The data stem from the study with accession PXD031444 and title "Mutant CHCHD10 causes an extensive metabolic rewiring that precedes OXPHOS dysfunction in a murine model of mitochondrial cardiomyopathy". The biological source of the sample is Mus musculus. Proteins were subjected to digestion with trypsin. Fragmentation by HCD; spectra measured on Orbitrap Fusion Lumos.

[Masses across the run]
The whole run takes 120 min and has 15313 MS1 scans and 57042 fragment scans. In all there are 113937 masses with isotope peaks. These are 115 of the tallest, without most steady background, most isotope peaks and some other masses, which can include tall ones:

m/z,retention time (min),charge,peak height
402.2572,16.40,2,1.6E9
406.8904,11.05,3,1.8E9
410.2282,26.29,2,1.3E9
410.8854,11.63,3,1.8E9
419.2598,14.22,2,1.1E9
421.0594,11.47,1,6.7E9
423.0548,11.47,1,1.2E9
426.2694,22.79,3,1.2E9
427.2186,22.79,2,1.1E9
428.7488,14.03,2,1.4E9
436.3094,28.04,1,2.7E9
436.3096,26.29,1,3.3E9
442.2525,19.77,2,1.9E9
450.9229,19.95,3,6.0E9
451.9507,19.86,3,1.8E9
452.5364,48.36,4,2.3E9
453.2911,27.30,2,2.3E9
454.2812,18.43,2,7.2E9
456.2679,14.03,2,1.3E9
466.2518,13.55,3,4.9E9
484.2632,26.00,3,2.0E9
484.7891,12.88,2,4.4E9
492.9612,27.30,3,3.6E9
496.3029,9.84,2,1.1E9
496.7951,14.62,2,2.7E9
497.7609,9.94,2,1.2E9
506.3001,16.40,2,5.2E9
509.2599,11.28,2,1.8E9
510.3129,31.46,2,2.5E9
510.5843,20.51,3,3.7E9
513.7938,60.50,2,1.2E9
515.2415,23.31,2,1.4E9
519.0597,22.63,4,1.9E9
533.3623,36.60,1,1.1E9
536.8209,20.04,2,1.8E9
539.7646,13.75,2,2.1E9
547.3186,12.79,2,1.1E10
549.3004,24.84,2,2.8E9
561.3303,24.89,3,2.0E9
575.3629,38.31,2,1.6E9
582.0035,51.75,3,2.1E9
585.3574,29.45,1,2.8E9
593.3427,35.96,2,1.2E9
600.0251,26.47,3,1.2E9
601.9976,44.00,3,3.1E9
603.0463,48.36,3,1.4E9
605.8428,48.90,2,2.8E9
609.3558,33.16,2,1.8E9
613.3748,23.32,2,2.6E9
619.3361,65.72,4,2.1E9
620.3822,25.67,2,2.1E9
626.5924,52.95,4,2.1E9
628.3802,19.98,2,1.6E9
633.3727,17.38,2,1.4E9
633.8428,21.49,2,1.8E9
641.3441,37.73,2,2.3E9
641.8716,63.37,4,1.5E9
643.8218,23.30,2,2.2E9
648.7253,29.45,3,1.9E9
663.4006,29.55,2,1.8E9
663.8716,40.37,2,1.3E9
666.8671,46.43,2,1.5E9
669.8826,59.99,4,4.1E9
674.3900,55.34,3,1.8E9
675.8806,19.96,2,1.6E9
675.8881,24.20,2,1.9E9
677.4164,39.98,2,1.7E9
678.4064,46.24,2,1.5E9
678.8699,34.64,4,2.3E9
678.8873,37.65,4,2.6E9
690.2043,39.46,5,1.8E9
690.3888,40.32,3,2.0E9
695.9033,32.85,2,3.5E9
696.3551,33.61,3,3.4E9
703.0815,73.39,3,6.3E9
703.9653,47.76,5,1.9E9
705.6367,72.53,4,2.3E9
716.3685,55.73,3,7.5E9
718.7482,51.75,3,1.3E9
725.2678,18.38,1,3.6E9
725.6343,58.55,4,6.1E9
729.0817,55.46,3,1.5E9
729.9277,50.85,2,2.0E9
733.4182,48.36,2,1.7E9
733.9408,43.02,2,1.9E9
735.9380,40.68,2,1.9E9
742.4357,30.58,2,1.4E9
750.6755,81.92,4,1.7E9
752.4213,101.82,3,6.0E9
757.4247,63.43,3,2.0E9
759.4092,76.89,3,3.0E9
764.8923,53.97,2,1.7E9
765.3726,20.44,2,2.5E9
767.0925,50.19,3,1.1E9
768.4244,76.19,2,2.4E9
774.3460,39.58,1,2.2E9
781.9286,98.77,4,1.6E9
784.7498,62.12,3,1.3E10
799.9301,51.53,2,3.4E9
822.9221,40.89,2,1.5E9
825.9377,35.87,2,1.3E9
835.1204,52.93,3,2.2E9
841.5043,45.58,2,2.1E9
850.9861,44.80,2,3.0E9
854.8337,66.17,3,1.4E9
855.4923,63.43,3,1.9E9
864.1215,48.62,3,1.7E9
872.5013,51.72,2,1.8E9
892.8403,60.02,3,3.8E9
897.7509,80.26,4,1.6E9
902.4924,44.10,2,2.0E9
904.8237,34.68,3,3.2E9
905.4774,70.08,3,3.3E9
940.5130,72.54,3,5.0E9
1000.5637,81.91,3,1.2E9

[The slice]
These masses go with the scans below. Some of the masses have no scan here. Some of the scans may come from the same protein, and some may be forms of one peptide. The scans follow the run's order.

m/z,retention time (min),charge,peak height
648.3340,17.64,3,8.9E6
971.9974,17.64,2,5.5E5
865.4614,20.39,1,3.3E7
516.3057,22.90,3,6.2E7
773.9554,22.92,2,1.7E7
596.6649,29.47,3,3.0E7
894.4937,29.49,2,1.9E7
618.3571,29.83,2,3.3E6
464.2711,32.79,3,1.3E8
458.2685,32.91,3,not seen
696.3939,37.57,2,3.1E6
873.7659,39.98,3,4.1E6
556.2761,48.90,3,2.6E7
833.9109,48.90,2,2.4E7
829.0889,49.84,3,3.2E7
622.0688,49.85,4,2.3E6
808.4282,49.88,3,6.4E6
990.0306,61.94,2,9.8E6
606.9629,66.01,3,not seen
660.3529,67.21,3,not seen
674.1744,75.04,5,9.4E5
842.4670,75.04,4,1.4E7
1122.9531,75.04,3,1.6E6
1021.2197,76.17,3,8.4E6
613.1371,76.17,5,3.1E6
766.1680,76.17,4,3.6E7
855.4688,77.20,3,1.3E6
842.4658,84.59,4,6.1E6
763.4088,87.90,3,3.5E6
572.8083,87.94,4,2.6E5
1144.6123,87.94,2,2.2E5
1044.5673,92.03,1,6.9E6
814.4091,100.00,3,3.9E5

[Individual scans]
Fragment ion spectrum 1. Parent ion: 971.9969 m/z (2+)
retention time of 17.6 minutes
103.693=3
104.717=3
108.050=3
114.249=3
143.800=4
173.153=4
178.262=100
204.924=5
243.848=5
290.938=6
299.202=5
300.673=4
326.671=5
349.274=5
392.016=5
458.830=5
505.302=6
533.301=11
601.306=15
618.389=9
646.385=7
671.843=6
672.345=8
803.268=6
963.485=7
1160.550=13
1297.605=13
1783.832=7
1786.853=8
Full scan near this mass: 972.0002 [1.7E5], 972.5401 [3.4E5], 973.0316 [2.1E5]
Peptide matches:
- [TMTpro]-NNIHC[Carbamidomethyl]NTIAPNAGSR (0.90)
Source protein: Peroxisomal multifunctional enzyme type 2 (Hsd17b4, P51660)
Peak annotations:
  601.31 y(6)
  672.35 y(7)
  1160.55 y(11)
  1297.61 y(12)
  533.30 b(2)
  646.39 b(3)
  671.84 b(9)^2+
  505.30 a(2)
  618.39 a(3)
  963.49 parent-NH3^2+

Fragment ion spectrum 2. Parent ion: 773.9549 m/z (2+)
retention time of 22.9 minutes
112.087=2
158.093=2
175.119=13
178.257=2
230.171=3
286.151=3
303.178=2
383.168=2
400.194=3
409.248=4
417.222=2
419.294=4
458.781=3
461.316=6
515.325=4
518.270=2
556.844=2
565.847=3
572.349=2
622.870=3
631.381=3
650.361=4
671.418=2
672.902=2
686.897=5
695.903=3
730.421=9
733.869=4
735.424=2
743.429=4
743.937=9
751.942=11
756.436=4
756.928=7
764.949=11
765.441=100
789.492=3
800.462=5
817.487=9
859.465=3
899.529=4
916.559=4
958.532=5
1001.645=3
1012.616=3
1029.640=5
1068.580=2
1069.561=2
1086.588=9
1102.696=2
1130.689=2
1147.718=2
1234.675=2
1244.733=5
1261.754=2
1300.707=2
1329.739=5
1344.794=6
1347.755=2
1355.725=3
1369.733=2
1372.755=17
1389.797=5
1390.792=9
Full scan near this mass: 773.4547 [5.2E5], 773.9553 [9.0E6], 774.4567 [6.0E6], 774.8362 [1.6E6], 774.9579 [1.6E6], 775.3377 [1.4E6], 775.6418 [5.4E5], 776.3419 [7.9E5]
Peptide matches:
- [TMTpro]-RQVEVLTNQR (0.99)
Source protein: Desmin (Des, P31001)
Peak annotations:
  175.12 y(1)
  303.18 y(2)
  417.22 y(3)
  518.27 y(4)
  730.42 y(6)
  859.47 y(7)
  958.53 y(8)
  1086.59 y(9)
  461.32 b(1)
  817.49 b(4)
  916.56 b(5)
  458.78 b(5)^2+
  1029.64 b(6)
  515.33 b(6)^2+
  1130.69 b(7)
  565.85 b(7)^2+
  1244.73 b(8)
  622.87 b(8)^2+
  686.90 b(9)^2+
  158.09 y(1)-NH3
  286.15 y(2)-NH3
  400.19 y(3)-NH3
  1068.58 y(9)-H2O
  1069.56 y(9)-NH3
  572.35 b(2)-NH3
  671.42 b(3)-NH3
  800.46 b(4)-NH3
  899.53 b(5)-NH3
  1012.62 b(6)-NH3
  556.84 b(7)-H2O^2+
  789.49 a(4)
  1001.65 a(6)
  1102.70 a(7)
  764.95 parent-H2O^2+
  765.44 parent-NH3^2+
  112.09 immonium R-NH3

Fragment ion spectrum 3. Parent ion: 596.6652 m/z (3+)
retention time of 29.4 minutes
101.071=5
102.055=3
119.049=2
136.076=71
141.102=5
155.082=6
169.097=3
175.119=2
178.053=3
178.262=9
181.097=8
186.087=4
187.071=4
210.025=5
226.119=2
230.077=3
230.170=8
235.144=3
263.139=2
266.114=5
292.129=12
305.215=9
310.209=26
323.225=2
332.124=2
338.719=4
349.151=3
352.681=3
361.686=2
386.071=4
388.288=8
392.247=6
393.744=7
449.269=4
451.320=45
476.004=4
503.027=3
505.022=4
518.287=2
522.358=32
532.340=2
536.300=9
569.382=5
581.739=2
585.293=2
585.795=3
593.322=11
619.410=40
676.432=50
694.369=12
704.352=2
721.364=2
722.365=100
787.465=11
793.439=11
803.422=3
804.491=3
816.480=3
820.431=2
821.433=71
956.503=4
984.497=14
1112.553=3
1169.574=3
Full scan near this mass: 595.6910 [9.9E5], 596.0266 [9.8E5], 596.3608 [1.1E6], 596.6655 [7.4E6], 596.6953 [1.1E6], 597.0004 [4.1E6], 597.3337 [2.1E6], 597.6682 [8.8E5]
Peptide matches:
- [TMTpro]-SGSGEVYQGPAK[TMTpro] (0.99)
Source protein: Peroxisomal multifunctional enzyme type 2 (Hsd17b4, P51660)
Peak annotations:
  451.32 y(1)
  522.36 y(2)
  619.41 y(3)
  310.21 y(3)^2+
  676.43 y(4)
  338.72 y(4)^2+
  804.49 y(5)
  392.25 b(1)
  449.27 b(2)
  536.30 b(3)
  593.32 b(4)
  722.37 b(5)
  821.43 b(6)
  984.50 b(7)
  1112.55 b(8)
  1169.57 b(9)
  787.47 y(5)-NH3
  518.29 b(3)-H2O
  704.35 b(5)-H2O
  803.42 b(6)-H2O
  694.37 a(5)
  793.44 a(6)
  956.50 a(7)
  141.10 int(PA-CO)
  155.08 int(GP)
  169.10 int(PA)
  186.09 int(QG)
  187.07 int(GE)
  226.12 int(GPA)
  235.14 int(VY-CO)
  263.14 int(VY)
  292.13 int(YQ)
  349.15 int(YQG)
  101.07 immonium Q
  102.06 immonium E
  136.08 immonium Y
  305.22 cleaved tag

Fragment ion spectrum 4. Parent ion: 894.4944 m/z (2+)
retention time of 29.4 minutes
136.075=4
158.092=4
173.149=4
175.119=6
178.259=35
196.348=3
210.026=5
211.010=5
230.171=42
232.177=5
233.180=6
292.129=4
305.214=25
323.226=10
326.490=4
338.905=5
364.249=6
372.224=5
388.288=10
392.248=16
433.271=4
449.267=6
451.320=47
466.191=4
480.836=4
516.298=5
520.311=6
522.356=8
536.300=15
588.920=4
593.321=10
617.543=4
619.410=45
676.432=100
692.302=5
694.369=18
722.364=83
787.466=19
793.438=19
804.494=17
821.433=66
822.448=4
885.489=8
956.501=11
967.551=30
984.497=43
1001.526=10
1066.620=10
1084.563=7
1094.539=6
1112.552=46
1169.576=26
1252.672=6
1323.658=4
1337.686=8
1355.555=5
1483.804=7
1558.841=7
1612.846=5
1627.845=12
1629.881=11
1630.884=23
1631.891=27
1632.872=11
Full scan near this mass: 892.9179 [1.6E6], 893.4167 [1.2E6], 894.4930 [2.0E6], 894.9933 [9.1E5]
The same neutral mass as scan 3, in a different charge state and at about the same time. The peaks in common include that scan's b(7), b(8), b(9), y(1), y(2), y(3), y(4) and y(5).
Peptide matches:
- [TMTpro]-SGSGEVYQGPAK[TMTpro] (0.99)
Source protein: Peroxisomal multifunctional enzyme type 2 (Hsd17b4, P51660)
Peak annotations:
  451.32 y(1)
  522.36 y(2)
  619.41 y(3)
  676.43 y(4)
  804.49 y(5)
  967.55 y(6)
  1066.62 y(7)
  392.25 b(1)
  449.27 b(2)
  536.30 b(3)
  593.32 b(4)
  722.36 b(5)
  821.43 b(6)
  984.50 b(7)
  1112.55 b(8)
  1169.58 b(9)
  787.47 y(5)-NH3
  1094.54 b(8)-H2O
  364.25 a(1)
  694.37 a(5)
  793.44 a(6)
  956.50 a(7)
  1084.56 a(8)
  885.49 parent-H2O^2+
  292.13 int(YQ)
  136.08 immonium Y
  305.21 cleaved tag

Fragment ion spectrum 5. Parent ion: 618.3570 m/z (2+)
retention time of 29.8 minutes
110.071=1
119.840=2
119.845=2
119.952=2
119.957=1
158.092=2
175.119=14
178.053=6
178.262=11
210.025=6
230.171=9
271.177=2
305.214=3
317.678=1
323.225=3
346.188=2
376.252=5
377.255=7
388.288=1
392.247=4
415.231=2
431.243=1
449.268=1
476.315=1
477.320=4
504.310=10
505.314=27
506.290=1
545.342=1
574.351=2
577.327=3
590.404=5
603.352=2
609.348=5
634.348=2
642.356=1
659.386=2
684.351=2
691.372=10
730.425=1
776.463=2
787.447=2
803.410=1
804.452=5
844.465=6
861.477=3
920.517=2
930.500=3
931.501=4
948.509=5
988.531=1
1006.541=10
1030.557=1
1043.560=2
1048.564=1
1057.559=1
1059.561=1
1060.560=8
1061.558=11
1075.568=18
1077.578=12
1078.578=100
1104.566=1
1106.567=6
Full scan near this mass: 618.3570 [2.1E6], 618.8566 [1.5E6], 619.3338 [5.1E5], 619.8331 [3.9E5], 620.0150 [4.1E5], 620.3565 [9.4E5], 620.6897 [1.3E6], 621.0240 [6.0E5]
Peptide matches:
- [TMTpro]-SGGAGGLGSLR (0.99)
Source protein: Desmin (Des, P31001)
Peak annotations:
  175.12 y(1)
  545.34 y(5)
  659.39 y(7)
  730.43 y(8)
  787.45 y(9)
  844.47 y(10)
  392.25 b(1)
  449.27 b(2)
  506.29 b(3)
  577.33 b(4)
  634.35 b(5)
  691.37 b(6)
  804.45 b(7)
  861.48 b(8)
  948.51 b(9)
  158.09 y(1)-NH3
  271.18 y(2)-NH3
  415.23 y(4)-NH3
  642.36 y(7)-NH3
  930.50 b(9)-H2O
  776.46 a(7)
  920.52 a(9)
  609.35 parent-H2O^2+
  305.21 cleaved tag

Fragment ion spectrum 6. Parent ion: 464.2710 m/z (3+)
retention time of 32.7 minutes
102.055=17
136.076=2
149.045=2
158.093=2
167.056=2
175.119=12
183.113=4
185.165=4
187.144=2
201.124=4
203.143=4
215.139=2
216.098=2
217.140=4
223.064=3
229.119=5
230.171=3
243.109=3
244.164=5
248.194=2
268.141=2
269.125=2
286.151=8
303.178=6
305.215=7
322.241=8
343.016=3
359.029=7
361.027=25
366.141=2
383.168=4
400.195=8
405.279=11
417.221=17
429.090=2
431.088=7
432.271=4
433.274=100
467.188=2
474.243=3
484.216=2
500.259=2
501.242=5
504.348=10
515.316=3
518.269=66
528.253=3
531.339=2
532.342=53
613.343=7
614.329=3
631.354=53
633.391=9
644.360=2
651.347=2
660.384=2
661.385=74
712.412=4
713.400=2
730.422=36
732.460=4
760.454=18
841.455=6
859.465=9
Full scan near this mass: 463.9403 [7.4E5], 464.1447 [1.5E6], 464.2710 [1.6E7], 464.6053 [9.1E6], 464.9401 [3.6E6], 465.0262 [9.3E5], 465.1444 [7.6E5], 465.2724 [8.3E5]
Compared with scan 2, this peptide measures about 156.10 Da lighter. Recurring here: scan 2's y(1), y(2), y(3), y(4), y(6) and y(7). Moved by the same mass: scan 2's b(4) to 661.39 (b(3) here), b(5) to 760.45 (b(4) here).
Peptide matches:
- [TMTpro]-QVEVLTNQR (0.99)
Source protein: Desmin (Des, P31001)
Peak annotations:
  175.12 y(1)
  303.18 y(2)
  417.22 y(3)
  518.27 y(4)
  631.35 y(5)
  730.42 y(6)
  859.47 y(7)
  433.27 b(1)
  532.34 b(2)
  661.39 b(3)
  760.45 b(4)
  158.09 y(1)-NH3
  286.15 y(2)-NH3
  400.20 y(3)-NH3
  500.26 y(4)-H2O
  501.24 y(4)-NH3
  613.34 y(5)-H2O
  614.33 y(5)-NH3
  712.41 y(6)-H2O
  713.40 y(6)-NH3
  841.46 y(7)-H2O
  515.32 b(2)-NH3
  644.36 b(3)-NH3
  405.28 a(1)
  504.35 a(2)
  633.39 a(3)
  732.46 a(4)
  187.14 int(LT-CO)
  201.12 int(VE-CO)
  215.14 int(LT)
  216.10 int(TN)
  229.12 int(VE)
  243.11 int(NQ)
  102.06 immonium E
  305.22 cleaved tag

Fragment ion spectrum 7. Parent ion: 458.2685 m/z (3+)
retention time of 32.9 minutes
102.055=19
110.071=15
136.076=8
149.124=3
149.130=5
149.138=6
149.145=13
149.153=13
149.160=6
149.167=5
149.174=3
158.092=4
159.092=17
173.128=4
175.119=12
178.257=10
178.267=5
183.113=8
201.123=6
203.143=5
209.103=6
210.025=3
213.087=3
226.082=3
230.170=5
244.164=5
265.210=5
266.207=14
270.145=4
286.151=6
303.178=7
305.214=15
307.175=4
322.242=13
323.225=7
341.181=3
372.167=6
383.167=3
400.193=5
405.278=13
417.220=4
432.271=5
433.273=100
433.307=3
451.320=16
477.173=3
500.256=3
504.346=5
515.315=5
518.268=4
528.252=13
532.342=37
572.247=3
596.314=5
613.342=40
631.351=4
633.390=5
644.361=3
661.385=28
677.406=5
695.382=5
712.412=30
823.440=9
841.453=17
Peptide matches: unidentified

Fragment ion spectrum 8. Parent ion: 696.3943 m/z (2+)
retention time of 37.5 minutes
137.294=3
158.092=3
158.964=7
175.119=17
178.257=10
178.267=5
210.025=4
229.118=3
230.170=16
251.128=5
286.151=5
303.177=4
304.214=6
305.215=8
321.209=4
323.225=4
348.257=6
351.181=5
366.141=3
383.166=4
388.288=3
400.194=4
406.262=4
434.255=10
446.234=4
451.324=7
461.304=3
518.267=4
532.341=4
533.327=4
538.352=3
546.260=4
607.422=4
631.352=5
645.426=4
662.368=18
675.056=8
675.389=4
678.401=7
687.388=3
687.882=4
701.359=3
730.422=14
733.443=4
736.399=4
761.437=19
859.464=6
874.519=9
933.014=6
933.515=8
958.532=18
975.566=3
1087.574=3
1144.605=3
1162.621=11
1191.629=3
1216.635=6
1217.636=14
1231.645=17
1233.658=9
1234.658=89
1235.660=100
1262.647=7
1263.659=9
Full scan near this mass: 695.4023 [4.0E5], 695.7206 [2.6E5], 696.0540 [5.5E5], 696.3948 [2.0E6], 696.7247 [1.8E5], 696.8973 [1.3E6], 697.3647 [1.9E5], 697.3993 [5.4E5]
Against scan 6, the neutral mass is about 0.98 Da heavier. Recurring here: scan 6's y(1), y(2), y(4), y(5), y(6) and y(7). Shifted by that mass: scan 6's b(1) to 434.26, b(2) to 533.33, b(3) to 662.37, b(4) to 761.44.
Peptide matches:
- [TMTpro]-Q[Deamidated]VEVLTNQR (0.99)
Source protein: Desmin (Des, P31001)
Peak annotations:
  175.12 y(1)
  303.18 y(2)
  518.27 y(4)
  631.35 y(5)
  730.42 y(6)
  859.46 y(7)
  958.53 y(8)
  434.26 b(1)
  533.33 b(2)
  662.37 b(3)
  761.44 b(4)
  874.52 b(5)
  975.57 b(6)
  158.09 y(1)-NH3
  286.15 y(2)-NH3
  400.19 y(3)-NH3
  251.13 y(4)-NH3^2+
  406.26 a(1)
  733.44 a(4)
  687.39 parent-H2O^2+
  687.88 parent-NH3^2+
  305.22 cleaved tag

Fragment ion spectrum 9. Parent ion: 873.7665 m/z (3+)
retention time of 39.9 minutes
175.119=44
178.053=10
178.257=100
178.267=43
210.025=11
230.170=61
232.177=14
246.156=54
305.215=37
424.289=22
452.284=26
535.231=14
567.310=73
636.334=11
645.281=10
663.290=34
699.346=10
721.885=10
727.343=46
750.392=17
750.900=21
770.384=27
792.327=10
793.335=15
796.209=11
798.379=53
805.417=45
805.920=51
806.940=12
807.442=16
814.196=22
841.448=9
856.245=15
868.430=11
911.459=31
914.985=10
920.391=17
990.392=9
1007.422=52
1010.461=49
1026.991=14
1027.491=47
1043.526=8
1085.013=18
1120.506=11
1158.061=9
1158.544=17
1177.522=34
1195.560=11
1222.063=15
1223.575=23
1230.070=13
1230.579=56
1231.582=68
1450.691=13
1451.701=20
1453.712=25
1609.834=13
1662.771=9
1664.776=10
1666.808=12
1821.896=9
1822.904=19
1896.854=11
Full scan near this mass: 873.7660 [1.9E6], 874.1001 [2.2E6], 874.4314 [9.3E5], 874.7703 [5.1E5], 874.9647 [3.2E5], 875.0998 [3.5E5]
Peptide matches:
- [TMTpro]-FDC[Carbamidomethyl]APDK[TMTpro]GISQEQC[Carbamidomethyl]EAR (0.99)
Source protein: Lysosomal alpha-glucosidase (Gaa, P70699)
Peak annotations:
  175.12 y(1)
  246.16 y(2)
  535.23 y(4)
  663.29 y(5)
  792.33 y(6)
  920.39 y(7)
  1007.42 y(8)
  1120.51 y(9)
  1177.52 y(10)
  1609.83 y(11)
  805.42 y(11)^2+
  1821.90 y(13)
  911.46 y(13)^2+
  1026.99 y(15)^2+
  452.28 b(1)
  567.31 b(2)
  727.34 b(3)
  798.38 b(4)
  1010.46 b(6)
  721.89 b(7)^2+
  750.39 b(8)^2+
  806.94 b(9)^2+
  645.28 y(5)-H2O
  990.39 y(8)-NH3
  841.45 b(10)-H2O^2+
  424.29 a(1)
  699.35 a(3)
  770.38 a(4)
  305.22 cleaved tag
  750.90 b(8)^2+ iso1
  805.92 y(11)^2+ iso1
  807.44 b(9)^2+ iso1
  1822.90 y(13) iso1

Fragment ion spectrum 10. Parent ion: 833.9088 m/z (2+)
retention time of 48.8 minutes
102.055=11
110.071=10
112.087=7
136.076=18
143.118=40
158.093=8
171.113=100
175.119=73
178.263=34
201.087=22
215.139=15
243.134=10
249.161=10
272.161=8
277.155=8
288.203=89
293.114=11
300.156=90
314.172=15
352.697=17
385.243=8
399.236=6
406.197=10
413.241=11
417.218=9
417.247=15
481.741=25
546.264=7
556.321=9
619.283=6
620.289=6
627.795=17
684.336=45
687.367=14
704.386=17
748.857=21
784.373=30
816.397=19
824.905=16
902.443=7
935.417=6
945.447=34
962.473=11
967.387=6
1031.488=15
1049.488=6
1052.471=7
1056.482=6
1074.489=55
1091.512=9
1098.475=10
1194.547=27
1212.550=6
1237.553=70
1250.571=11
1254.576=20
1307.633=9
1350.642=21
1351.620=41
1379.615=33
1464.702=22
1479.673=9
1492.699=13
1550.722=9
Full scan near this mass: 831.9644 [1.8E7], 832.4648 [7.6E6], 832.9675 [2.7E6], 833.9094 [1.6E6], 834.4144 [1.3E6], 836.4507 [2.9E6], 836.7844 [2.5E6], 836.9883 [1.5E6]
Peptide matches:
- VAELYEEEMRELR (0.99)
Source protein: Desmin (Des, P31001)
Peak annotations:
  175.12 y(1)
  288.20 y(2)
  417.25 y(3)
  704.39 y(5)
  417.22 y(6)^2+
  962.47 y(7)
  481.74 y(7)^2+
  1091.51 y(8)
  546.26 y(8)^2+
  1254.58 y(9)
  627.80 y(9)^2+
  684.34 y(10)^2+
  748.86 y(11)^2+
  784.37 y(12)^2+
  171.11 b(2)
  300.16 b(3)
  413.24 b(4)
  1250.57 b(10)
  1379.62 b(11)
  1492.70 b(12)
  158.09 y(1)-NH3
  399.24 y(3)-H2O
  556.32 y(4)-NH3
  687.37 y(5)-NH3
  816.40 y(6)-NH3
  945.45 y(7)-NH3
  1074.49 y(8)-NH3
  1237.55 y(9)-NH3
  619.28 y(9)-NH3^2+
  1350.64 y(10)-NH3
  1479.67 y(11)-NH3
  1550.72 y(12)-NH3
  143.12 a(2)
  272.16 a(3)
  385.24 a(4)
  1351.62 a(11)
  1464.70 a(12)
  824.91 parent-H2O^2+
  201.09 int(AE)
  215.14 int(EL-CO)
  243.13 int(EL)
  249.16 int(LY-CO)
  277.16 int(LY)
  293.11 int(YE)
  314.17 int(AEL)
  406.20 int(ELY)
  102.06 immonium E
  112.09 immonium R-NH3
  136.08 immonium Y

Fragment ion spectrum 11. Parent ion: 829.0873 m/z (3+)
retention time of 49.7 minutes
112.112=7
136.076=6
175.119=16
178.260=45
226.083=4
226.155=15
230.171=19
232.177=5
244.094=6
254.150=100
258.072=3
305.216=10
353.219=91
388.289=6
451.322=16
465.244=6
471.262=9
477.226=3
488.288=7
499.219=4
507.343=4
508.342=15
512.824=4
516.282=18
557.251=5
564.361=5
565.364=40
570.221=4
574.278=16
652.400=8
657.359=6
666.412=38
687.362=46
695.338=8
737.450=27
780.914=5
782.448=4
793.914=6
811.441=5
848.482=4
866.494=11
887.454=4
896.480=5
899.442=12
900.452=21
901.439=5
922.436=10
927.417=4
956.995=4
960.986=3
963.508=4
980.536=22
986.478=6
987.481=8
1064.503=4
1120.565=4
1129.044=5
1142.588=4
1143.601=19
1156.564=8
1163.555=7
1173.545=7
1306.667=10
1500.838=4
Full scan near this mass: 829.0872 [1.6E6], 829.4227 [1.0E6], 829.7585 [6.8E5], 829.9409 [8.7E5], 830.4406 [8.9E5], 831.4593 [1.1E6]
Peptide matches:
- [TMTpro]-C[Carbamidomethyl]TEEGK[TMTpro]WSPDIPAC[Carbamidomethyl]AR (0.99)
Source protein: Beta-2-glycoprotein 1 (Apoh, Q01339)
Peak annotations:
  175.12 y(1)
  477.23 y(4)
  574.28 y(5)
  687.36 y(6)
  899.44 y(8)
  986.48 y(9)
  465.24 b(1)
  695.34 b(3)
  657.36 b(6)^2+
  793.91 b(8)^2+
  1120.57 b(14)^2+
  557.25 y(5)-NH3
  887.45 y(13)-NH3^2+
  305.22 cleaved tag

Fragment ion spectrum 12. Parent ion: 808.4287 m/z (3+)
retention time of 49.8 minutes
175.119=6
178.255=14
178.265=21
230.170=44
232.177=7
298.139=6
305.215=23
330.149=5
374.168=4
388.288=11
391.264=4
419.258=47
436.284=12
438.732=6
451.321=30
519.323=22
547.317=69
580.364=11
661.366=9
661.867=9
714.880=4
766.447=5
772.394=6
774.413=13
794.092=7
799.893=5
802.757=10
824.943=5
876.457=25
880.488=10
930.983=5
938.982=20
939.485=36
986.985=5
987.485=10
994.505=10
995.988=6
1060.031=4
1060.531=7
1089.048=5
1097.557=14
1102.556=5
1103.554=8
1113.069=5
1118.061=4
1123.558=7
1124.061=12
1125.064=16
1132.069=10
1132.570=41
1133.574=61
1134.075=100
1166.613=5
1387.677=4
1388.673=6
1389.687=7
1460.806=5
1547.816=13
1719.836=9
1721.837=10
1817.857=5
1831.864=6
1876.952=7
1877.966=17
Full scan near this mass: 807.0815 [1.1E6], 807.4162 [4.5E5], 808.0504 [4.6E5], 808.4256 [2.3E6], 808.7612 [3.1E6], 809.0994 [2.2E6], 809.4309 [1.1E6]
Peptide matches:
- [TMTpro]-NQPMTPEAVRDNWEK[TMTpro] (0.99)
Source protein: Peroxisomal multifunctional enzyme type 2 (Hsd17b4, P51660)
Peak annotations:
  451.32 y(1)
  580.36 y(2)
  766.45 y(3)
  880.49 y(4)
  661.37 y(8)^2+
  1547.82 y(10)
  774.41 y(10)^2+
  824.94 y(11)^2+
  1876.95 y(13)
  938.98 y(13)^2+
  419.26 b(1)
  547.32 b(2)
  876.46 b(5)
  1102.56 b(7)
  714.88 b(10)^2+
  772.39 b(11)^2+
  986.99 b(14)^2+
  994.51 y(14)-NH3^2+
  391.26 a(1)
  519.32 a(2)
  802.76 parent-NH3^3+
  298.14 int(PEA)
  330.15 int(PMT)
  305.22 cleaved tag
  661.87 y(8)^2+ iso1
  939.49 y(13)^2+ iso1
  987.49 b(14)^2+ iso1

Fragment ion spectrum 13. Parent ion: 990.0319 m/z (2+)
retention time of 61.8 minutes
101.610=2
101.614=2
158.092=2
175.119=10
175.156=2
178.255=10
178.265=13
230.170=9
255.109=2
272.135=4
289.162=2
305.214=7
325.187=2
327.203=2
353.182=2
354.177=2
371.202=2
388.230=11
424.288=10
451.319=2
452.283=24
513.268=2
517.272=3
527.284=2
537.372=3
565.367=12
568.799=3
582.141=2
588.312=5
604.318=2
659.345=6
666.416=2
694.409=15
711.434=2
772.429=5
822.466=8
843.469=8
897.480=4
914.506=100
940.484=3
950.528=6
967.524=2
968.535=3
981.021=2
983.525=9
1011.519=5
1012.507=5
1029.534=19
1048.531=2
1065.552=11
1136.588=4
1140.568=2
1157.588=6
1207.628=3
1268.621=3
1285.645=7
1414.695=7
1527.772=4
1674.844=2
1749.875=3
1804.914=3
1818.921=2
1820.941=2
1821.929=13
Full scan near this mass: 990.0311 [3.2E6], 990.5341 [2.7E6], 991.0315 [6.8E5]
Peptide matches:
- [TMTpro]-FLEQQN[Deamidated]AALAAEVNR (0.99)
Source protein: Desmin (Des, P31001)
Peak annotations:
  175.12 y(1)
  289.16 y(2)
  388.23 y(3)
  517.27 y(4)
  588.31 y(5)
  659.35 y(6)
  772.43 y(7)
  843.47 y(8)
  914.51 y(9)
  1029.53 y(10)
  1157.59 y(11)
  1285.65 y(12)
  1414.70 y(13)
  1527.77 y(14)
  452.28 b(1)
  565.37 b(2)
  694.41 b(3)
  822.47 b(4)
  950.53 b(5)
  1065.55 b(6)
  1136.59 b(7)
  1207.63 b(8)
  158.09 y(1)-NH3
  272.14 y(2)-NH3
  371.20 y(3)-NH3
  897.48 y(9)-NH3
  1011.52 y(10)-H2O
  1012.51 y(10)-NH3
  1140.57 y(11)-NH3
  1268.62 y(12)-NH3
  1048.53 b(6)-NH3
  424.29 a(1)
  537.37 a(2)
  666.42 a(3)
  981.02 parent-H2O^2+
  327.20 int(AALA)
  305.21 cleaved tag

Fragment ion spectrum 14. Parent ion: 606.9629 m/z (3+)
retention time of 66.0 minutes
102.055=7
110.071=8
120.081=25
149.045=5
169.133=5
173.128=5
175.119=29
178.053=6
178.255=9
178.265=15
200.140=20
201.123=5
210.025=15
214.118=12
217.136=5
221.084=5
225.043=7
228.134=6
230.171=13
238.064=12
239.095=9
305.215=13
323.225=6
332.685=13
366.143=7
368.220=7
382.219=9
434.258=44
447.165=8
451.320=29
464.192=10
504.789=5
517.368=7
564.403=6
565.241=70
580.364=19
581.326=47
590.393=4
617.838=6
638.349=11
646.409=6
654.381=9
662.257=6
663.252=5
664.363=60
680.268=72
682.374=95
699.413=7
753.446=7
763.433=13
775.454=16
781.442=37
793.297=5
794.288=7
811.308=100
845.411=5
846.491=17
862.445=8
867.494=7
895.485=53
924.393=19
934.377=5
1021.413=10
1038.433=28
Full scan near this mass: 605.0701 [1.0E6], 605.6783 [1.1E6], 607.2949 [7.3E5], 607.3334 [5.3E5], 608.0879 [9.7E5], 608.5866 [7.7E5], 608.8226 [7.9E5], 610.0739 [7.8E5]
Peptide matches:
- [TMTpro]-EFTVNIMDTC[Carbamidomethyl]ER (0.99)
Source protein: DnaJ homolog subfamily A member 3, mitochondrial (Dnaja3, Q99M87)
Peak annotations:
  175.12 y(1)
  464.19 y(3)
  565.24 y(4)
  680.27 y(5)
  811.31 y(6)
  924.39 y(7)
  1038.43 y(8)
  434.26 b(1)
  581.33 b(2)
  682.37 b(3)
  781.44 b(4)
  895.49 b(5)
  447.17 y(3)-NH3
  662.26 y(5)-H2O
  793.30 y(6)-H2O
  794.29 y(6)-NH3
  1021.41 y(8)-NH3
  664.36 b(3)-H2O
  763.43 b(4)-H2O
  654.38 a(3)
  753.45 a(4)
  867.49 a(5)
  173.13 int(TV-CO)
  200.14 int(NI-CO)
  201.12 int(TV)
  214.12 int(VN)
  228.13 int(NI)
  102.06 immonium E
  120.08 immonium F
  305.22 cleaved tag

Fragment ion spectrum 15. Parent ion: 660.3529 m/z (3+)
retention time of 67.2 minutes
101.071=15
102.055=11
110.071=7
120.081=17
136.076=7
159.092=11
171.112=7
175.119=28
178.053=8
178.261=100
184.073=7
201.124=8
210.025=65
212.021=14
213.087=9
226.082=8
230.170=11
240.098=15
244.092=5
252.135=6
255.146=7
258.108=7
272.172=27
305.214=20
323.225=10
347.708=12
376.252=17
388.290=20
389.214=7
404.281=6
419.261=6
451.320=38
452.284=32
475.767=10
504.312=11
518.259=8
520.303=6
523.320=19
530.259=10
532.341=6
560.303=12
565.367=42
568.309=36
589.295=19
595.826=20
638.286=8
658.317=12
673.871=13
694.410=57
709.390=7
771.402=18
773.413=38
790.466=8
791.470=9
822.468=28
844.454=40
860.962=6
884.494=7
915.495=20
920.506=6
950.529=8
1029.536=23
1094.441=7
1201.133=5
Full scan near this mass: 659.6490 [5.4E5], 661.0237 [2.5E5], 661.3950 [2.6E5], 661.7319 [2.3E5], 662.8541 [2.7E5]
The same neutral mass as scan 13, in a different charge state, but 5 min later. A modification may sit on another residue here, which would move the fragments between the two sites. Shared peaks include that scan's b(1), b(2), b(3), b(4), b(5), y(1) and y(10).
Peptide matches:
- [TMTpro]-FLEQQNAALAAEVN[Deamidated]R (0.90)
Source protein: Desmin (Des, P31001)
Peak annotations:
  175.12 y(1)
  389.21 y(3)
  518.26 y(4)
  589.30 y(5)
  773.41 y(7)
  844.45 y(8)
  915.50 y(9)
  1029.54 y(10)
  452.28 b(1)
  565.37 b(2)
  694.41 b(3)
  822.47 b(4)
  950.53 b(5)
  101.07 immonium Q
  102.06 immonium E
  120.08 immonium F
  305.21 cleaved tag

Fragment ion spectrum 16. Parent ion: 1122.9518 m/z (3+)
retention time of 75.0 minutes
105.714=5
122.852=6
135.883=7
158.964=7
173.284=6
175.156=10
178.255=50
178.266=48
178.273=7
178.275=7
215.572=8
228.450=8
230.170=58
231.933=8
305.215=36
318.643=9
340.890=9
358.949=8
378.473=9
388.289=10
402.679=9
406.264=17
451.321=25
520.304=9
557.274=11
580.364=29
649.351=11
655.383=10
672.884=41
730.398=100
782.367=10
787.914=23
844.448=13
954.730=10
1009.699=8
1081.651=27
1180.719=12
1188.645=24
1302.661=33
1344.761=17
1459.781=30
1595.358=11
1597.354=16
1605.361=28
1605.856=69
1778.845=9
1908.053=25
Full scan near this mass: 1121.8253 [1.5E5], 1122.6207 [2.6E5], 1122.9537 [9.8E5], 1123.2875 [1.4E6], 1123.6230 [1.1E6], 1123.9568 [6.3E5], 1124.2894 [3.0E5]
Peptide matches:
- [TMTpro]-TNEK[TMTpro]VELQELN[Deamidated]DRFANYIEK[TMTpro] (0.99)
Source protein: Desmin (Des, P31001)
Peak annotations:
  451.32 y(1)
  580.36 y(2)
  1188.65 y(7)
  1344.76 y(8)
  672.88 y(8)^2+
  1459.78 y(9)
  730.40 y(9)^2+
  787.91 y(10)^2+
  844.45 y(11)^2+
  406.26 b(1)
  520.30 b(2)
  649.35 b(3)
  1081.65 b(4)
  1180.72 b(5)
  655.38 b(6)^2+
  1908.05 b(11)
  305.22 cleaved tag

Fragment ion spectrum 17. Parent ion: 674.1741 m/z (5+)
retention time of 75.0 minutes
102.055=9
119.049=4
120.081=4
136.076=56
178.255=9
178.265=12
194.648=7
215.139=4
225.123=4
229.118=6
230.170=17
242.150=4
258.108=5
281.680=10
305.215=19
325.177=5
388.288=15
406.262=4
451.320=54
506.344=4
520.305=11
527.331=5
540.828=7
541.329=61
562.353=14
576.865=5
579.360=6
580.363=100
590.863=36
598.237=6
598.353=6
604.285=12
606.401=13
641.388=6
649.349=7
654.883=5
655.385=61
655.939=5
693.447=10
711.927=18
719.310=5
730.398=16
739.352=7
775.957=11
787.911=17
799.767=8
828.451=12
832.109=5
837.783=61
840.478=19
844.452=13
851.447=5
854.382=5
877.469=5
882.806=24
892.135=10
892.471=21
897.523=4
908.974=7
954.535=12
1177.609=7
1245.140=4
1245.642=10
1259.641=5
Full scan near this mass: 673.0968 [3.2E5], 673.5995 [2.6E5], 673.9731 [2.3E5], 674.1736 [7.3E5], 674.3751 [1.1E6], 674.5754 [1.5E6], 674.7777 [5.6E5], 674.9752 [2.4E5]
Same neutral mass as scan 16, in a different charge state and at about the same time. Shared peaks include that scan's b(2), b(3), b(6)^2+, y(1), y(2), y(9)^2+, y(10)^2+ and y(11)^2+.
Peptide matches:
- [TMTpro]-TNEK[TMTpro]VELQELN[Deamidated]DRFANYIEK[TMTpro] (0.98)
Source protein: Desmin (Des, P31001)
Peak annotations:
  451.32 y(1)
  580.36 y(2)
  693.45 y(3)
  730.40 y(9)^2+
  787.91 y(10)^2+
  844.45 y(11)^2+
  908.97 y(12)^2+
  406.26 b(1)
  520.31 b(2)
  649.35 b(3)
  541.33 b(4)^2+
  590.86 b(5)^2+
  655.39 b(6)^2+
  711.93 b(7)^2+
  775.96 b(8)^2+
  840.48 b(9)^2+
  954.54 b(11)^2+
  799.77 b(15)^3+
  837.78 b(16)^3+
  892.14 b(17)^3+
  562.35 y(2)-H2O
  281.68 y(2)-H2O^2+
  229.12 int(VE)
  242.15 int(LQ)
  258.11 int(QE)
  102.06 immonium E
  120.08 immonium F
  136.08 immonium Y
  305.22 cleaved tag
  892.47 b(17)^3+ iso1

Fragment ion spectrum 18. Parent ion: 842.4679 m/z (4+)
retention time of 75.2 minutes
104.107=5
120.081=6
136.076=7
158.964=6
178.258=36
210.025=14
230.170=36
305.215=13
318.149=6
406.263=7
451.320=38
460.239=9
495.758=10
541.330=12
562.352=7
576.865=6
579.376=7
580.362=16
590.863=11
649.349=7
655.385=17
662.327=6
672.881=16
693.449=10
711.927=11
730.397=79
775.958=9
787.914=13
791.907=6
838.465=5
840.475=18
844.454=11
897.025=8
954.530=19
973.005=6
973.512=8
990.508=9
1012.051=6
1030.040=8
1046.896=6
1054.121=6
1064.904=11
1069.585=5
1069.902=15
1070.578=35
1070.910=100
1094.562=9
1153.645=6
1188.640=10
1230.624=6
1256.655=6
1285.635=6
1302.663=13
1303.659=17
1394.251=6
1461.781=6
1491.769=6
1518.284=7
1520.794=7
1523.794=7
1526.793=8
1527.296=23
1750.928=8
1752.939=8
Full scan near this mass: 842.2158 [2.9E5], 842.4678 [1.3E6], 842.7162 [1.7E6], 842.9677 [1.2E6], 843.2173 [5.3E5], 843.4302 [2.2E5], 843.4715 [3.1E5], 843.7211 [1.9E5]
Same neutral mass as scan 17, at another charge and at about the same time. Recurring here: scan 17's b(9)^2+, b(11)^2+, y(1), y(2), y(3), y(9)^2+, y(10)^2+ and y(11)^2+.
Peptide matches:
- [TMTpro]-TNEK[TMTpro]VELQELN[Deamidated]DRFANYIEK[TMTpro] (0.99)
Source protein: Desmin (Des, P31001)
Peak annotations:
  451.32 y(1)
  580.36 y(2)
  693.45 y(3)
  672.88 y(8)^2+
  730.40 y(9)^2+
  787.91 y(10)^2+
  844.45 y(11)^2+
  973.01 y(13)^2+
  406.26 b(1)
  649.35 b(3)
  541.33 b(4)^2+
  590.86 b(5)^2+
  655.39 b(6)^2+
  711.93 b(7)^2+
  775.96 b(8)^2+
  840.48 b(9)^2+
  897.03 b(10)^2+
  954.53 b(11)^2+
  1012.05 b(12)^2+
  1394.25 b(18)^2+
  562.35 y(2)-H2O
  120.08 immonium F
  136.08 immonium Y
  305.22 cleaved tag
  973.51 y(13)^2+ iso1

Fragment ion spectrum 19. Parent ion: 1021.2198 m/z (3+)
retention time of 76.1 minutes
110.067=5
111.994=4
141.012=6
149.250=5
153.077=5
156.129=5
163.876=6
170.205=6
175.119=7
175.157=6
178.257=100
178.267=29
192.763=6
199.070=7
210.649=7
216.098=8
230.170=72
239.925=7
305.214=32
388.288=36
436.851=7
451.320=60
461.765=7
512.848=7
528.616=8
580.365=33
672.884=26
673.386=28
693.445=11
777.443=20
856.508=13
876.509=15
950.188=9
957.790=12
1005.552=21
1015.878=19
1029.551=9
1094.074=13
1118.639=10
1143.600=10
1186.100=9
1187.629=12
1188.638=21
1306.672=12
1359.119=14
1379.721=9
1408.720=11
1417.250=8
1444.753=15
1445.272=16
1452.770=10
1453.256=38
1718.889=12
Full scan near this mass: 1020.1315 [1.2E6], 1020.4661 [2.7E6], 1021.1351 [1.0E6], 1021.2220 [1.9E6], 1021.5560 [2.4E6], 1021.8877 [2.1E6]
Against scan 16, the neutral mass is about 305.20 Da lighter. The peaks in common include scan 16's y(1), y(2) and y(8)^2+.
Peptide matches:
- TNEK[TMTpro]VELQELNDRFANYIEK[TMTpro] (0.99)
Source protein: Desmin (Des, P31001)
Peak annotations:
  451.32 y(1)
  580.37 y(2)
  693.45 y(3)
  856.51 y(4)
  672.88 y(8)^2+
  216.10 b(2)
  777.44 b(4)
  876.51 b(5)
  1005.55 b(6)
  1118.64 b(7)
  199.07 b(2)-NH3
  305.21 cleaved tag
  673.39 y(8)^2+ iso1

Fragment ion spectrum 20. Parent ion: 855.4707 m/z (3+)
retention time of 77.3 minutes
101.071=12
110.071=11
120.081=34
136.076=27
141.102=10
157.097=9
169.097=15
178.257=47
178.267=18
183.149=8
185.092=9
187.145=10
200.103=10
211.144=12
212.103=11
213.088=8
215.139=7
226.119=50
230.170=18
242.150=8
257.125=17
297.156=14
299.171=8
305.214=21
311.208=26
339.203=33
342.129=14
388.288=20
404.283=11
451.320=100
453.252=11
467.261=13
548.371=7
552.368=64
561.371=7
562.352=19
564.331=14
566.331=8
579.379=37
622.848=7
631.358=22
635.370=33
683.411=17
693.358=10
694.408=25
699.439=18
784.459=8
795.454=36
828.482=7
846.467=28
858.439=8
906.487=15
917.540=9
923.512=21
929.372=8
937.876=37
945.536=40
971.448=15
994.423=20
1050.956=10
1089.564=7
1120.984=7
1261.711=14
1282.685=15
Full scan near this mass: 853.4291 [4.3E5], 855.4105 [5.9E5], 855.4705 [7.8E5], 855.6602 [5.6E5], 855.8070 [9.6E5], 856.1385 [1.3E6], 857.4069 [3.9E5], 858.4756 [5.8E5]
Peptide matches:
- AQGLYETINVTIPAGIQTDQK[TMTpro] (0.90)
Source protein: DnaJ homolog subfamily A member 3, mitochondrial (Dnaja3, Q99M87)
Peak annotations:
  451.32 y(1)
  579.38 y(2)
  694.41 y(3)
  795.45 y(4)
  923.51 y(5)
  1261.71 y(9)
  631.36 y(9)^2+
  200.10 b(2)
  257.13 b(3)
  1089.56 b(10)
  561.37 y(2)-H2O
  562.35 y(2)-NH3
  906.49 y(5)-NH3
  453.25 y(5)-H2O^2+
  622.85 y(9)-NH3^2+
  858.44 b(8)-H2O
  226.12 int(PAG)
  242.15 int(AGI)
  299.17 int(QGL)
  339.20 int(IPAG)
  467.26 int(PAGIQ)
  101.07 immonium Q
  136.08 immonium Y
  305.21 cleaved tag

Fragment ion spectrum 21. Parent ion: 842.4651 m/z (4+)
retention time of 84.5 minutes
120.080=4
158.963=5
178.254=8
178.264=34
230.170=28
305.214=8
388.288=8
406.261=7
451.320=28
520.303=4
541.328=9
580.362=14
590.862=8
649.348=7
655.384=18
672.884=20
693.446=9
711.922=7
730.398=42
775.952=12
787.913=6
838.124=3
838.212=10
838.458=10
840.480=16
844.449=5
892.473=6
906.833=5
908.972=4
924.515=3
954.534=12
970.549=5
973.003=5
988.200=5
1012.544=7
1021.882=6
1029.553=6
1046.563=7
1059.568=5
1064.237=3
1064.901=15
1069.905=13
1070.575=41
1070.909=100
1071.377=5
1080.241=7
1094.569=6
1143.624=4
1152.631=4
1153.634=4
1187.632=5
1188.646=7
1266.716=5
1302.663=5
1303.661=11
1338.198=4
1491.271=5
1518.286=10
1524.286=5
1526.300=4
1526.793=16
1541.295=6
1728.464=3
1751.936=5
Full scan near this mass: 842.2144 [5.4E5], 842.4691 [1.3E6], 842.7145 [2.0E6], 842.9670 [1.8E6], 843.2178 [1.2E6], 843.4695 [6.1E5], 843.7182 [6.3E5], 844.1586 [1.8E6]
The same neutral mass as scan 16, at another charge, but 10 min later. The peaks in common include scan 16's b(6)^2+, y(1), y(2), y(7), y(8)^2+, y(9)^2+, y(10)^2+ and y(11)^2+.
Peptide matches:
- [TMTpro]-TNEK[TMTpro]VELQELN[Deamidated]DRFANYIEK[TMTpro] (0.99)
Source protein: Desmin (Des, P31001)
Peak annotations:
  451.32 y(1)
  580.36 y(2)
  693.45 y(3)
  970.55 y(5)
  1188.65 y(7)
  672.88 y(8)^2+
  730.40 y(9)^2+
  787.91 y(10)^2+
  844.45 y(11)^2+
  908.97 y(12)^2+
  973.00 y(13)^2+
  1029.55 y(14)^2+
  906.83 y(17)^3+
  406.26 b(1)
  520.30 b(2)
  649.35 b(3)
  541.33 b(4)^2+
  590.86 b(5)^2+
  655.38 b(6)^2+
  711.92 b(7)^2+
  775.95 b(8)^2+
  840.48 b(9)^2+
  954.53 b(11)^2+
  838.21 parent-NH3^4+
  120.08 immonium F
  305.21 cleaved tag
  838.46 parent-NH3^4+ iso1

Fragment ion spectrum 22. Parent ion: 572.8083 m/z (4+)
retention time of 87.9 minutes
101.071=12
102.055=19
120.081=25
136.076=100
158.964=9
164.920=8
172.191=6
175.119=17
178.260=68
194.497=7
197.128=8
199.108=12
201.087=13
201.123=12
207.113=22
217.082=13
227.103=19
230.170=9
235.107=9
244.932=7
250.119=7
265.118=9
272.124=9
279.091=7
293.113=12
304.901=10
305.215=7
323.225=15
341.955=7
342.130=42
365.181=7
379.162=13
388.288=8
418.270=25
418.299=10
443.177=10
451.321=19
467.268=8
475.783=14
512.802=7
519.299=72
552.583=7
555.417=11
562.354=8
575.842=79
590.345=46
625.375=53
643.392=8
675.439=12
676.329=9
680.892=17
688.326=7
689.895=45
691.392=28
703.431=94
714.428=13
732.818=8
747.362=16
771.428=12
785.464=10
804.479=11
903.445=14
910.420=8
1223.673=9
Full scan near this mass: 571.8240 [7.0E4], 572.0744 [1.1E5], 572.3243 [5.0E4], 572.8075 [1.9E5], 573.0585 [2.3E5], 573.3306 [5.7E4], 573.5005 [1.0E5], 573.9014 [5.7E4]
Peptide matches:
- FSQLAEAYEVLSDEVK[TMTpro]R (0.99)
Source protein: DnaJ homolog subfamily A member 3, mitochondrial (Dnaja3, Q99M87)
Peak annotations:
  175.12 y(1)
  418.27 y(4)^2+
  475.78 y(5)^2+
  519.30 y(6)^2+
  575.84 y(7)^2+
  625.38 y(8)^2+
  689.90 y(9)^2+
  771.43 y(10)^2+
  235.11 b(2)
  676.33 b(6)
  747.36 b(7)
  467.27 y(5)-NH3^2+
  680.89 y(9)-H2O^2+
  207.11 a(2)
  201.09 int(AE)
  201.12 int(LS)
  265.12 int(YE-CO)
  272.12 int(AEA)
  293.11 int(YE)
  101.07 immonium Q
  102.06 immonium E
  120.08 immonium F
  136.08 immonium Y
  305.22 cleaved tag

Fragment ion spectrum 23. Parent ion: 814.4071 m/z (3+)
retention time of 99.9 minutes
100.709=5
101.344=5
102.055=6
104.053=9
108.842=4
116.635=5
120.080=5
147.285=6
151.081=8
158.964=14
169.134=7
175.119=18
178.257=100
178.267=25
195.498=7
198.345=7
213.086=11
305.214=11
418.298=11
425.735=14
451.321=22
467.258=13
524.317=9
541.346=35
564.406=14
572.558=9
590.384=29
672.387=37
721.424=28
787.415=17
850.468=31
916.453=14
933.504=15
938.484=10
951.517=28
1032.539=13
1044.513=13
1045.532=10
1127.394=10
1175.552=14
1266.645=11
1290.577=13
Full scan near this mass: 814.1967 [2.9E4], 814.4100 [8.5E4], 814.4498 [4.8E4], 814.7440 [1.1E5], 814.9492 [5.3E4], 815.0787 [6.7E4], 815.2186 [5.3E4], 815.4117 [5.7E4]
Peptide matches:
- [TMTpro]-LTAMETLSDMQEDMPLGVR (0.99)
Source protein: Isoform 3 of Myotonin-protein kinase (Dmpk, P54265-3) (or a close relative)
Peak annotations:
  175.12 y(1)
  541.35 y(5)
  672.39 y(6)
  787.42 y(7)
  916.45 y(8)
  1044.51 y(9)
  1175.55 y(10)
  1290.58 y(11)
  418.30 b(1)
  590.38 b(3)
  721.42 b(4)
  850.47 b(5)
  951.52 b(6)
  1266.65 b(9)
  524.32 y(5)-NH3
  933.50 b(6)-H2O
  102.06 immonium E
  104.05 immonium M
  305.21 cleaved tag

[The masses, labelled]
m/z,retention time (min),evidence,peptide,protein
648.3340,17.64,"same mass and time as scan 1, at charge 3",[TMTpro]-NNIHC[Carbamidomethyl]NTIAPNAGSR,Hsd17b4
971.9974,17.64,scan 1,[TMTpro]-NNIHC[Carbamidomethyl]NTIAPNAGSR,Hsd17b4
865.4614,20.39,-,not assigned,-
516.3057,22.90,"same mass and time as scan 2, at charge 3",[TMTpro]-RQVEVLTNQR,Des
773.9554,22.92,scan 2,[TMTpro]-RQVEVLTNQR,Des
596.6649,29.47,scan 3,[TMTpro]-SGSGEVYQGPAK[TMTpro],Hsd17b4
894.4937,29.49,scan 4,[TMTpro]-SGSGEVYQGPAK[TMTpro],Hsd17b4
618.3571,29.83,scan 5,[TMTpro]-SGGAGGLGSLR,Des
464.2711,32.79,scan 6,[TMTpro]-QVEVLTNQR,Des
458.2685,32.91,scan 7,not assigned,-
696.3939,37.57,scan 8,[TMTpro]-Q[Deamidated]VEVLTNQR,Des
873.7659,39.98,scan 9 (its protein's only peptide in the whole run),[TMTpro]-FDC[Carbamidomethyl]APDK[TMTpro]GISQEQC[Carbamidomethyl]EAR,Gaa (rests on one peptide)
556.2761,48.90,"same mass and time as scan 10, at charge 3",VAELYEEEMRELR,Des
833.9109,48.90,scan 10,VAELYEEEMRELR,Des
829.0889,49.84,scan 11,[TMTpro]-C[Carbamidomethyl]TEEGK[TMTpro]WSPDIPAC[Carbamidomethyl]AR,Apoh
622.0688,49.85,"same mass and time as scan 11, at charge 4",[TMTpro]-C[Carbamidomethyl]TEEGK[TMTpro]WSPDIPAC[Carbamidomethyl]AR,Apoh
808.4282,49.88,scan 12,[TMTpro]-NQPMTPEAVRDNWEK[TMTpro],Hsd17b4
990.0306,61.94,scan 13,[TMTpro]-FLEQQN[Deamidated]AALAAEVNR,Des
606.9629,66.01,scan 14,[TMTpro]-EFTVNIMDTC[Carbamidomethyl]ER,Dnaja3
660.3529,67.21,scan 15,[TMTpro]-FLEQQNAALAAEVN[Deamidated]R,Des
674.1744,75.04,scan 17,[TMTpro]-TNEK[TMTpro]VELQELN[Deamidated]DRFANYIEK[TMTpro],Des
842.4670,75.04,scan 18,[TMTpro]-TNEK[TMTpro]VELQELN[Deamidated]DRFANYIEK[TMTpro],Des
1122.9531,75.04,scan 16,[TMTpro]-TNEK[TMTpro]VELQELN[Deamidated]DRFANYIEK[TMTpro],Des
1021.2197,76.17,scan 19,TNEK[TMTpro]VELQELNDRFANYIEK[TMTpro],Des
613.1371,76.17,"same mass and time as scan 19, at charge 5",TNEK[TMTpro]VELQELNDRFANYIEK[TMTpro],Des
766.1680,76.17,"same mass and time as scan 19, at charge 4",TNEK[TMTpro]VELQELNDRFANYIEK[TMTpro],Des
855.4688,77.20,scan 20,AQGLYETINVTIPAGIQTDQK[TMTpro],Dnaja3
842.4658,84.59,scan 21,[TMTpro]-TNEK[TMTpro]VELQELN[Deamidated]DRFANYIEK[TMTpro],Des
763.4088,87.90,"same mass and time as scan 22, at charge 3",FSQLAEAYEVLSDEVK[TMTpro]R,Dnaja3
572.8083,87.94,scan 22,FSQLAEAYEVLSDEVK[TMTpro]R,Dnaja3
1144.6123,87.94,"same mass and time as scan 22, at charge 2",FSQLAEAYEVLSDEVK[TMTpro]R,Dnaja3
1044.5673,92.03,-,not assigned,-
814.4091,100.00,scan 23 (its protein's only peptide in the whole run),[TMTpro]-LTAMETLSDMQEDMPLGVR,Dmpk (or a close relative) (rests on one peptide)

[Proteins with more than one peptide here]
- Scans 1, 3, 4 and 12: 3 peptides of Peroxisomal multifunctional enzyme type 2 (Hsd17b4, P51660). These scans cover residues 185-199, 261-275 and 669-680 of its 735 residues.
- Scans 2, 5, 6, 8, 10, 13, 15, 16, 17, 18, 19 and 21: 6 peptides of Desmin (Des, P31001). These scans cover residues 60-70, 105-124, 127-141 and 150-172 of its 469 residues.
- Scans 14, 20 and 22: 3 peptides of DnaJ homolog subfamily A member 3, mitochondrial (Dnaja3, Q99M87). These scans cover residues 135-151, 227-238 and 365-385 of its 480 residues.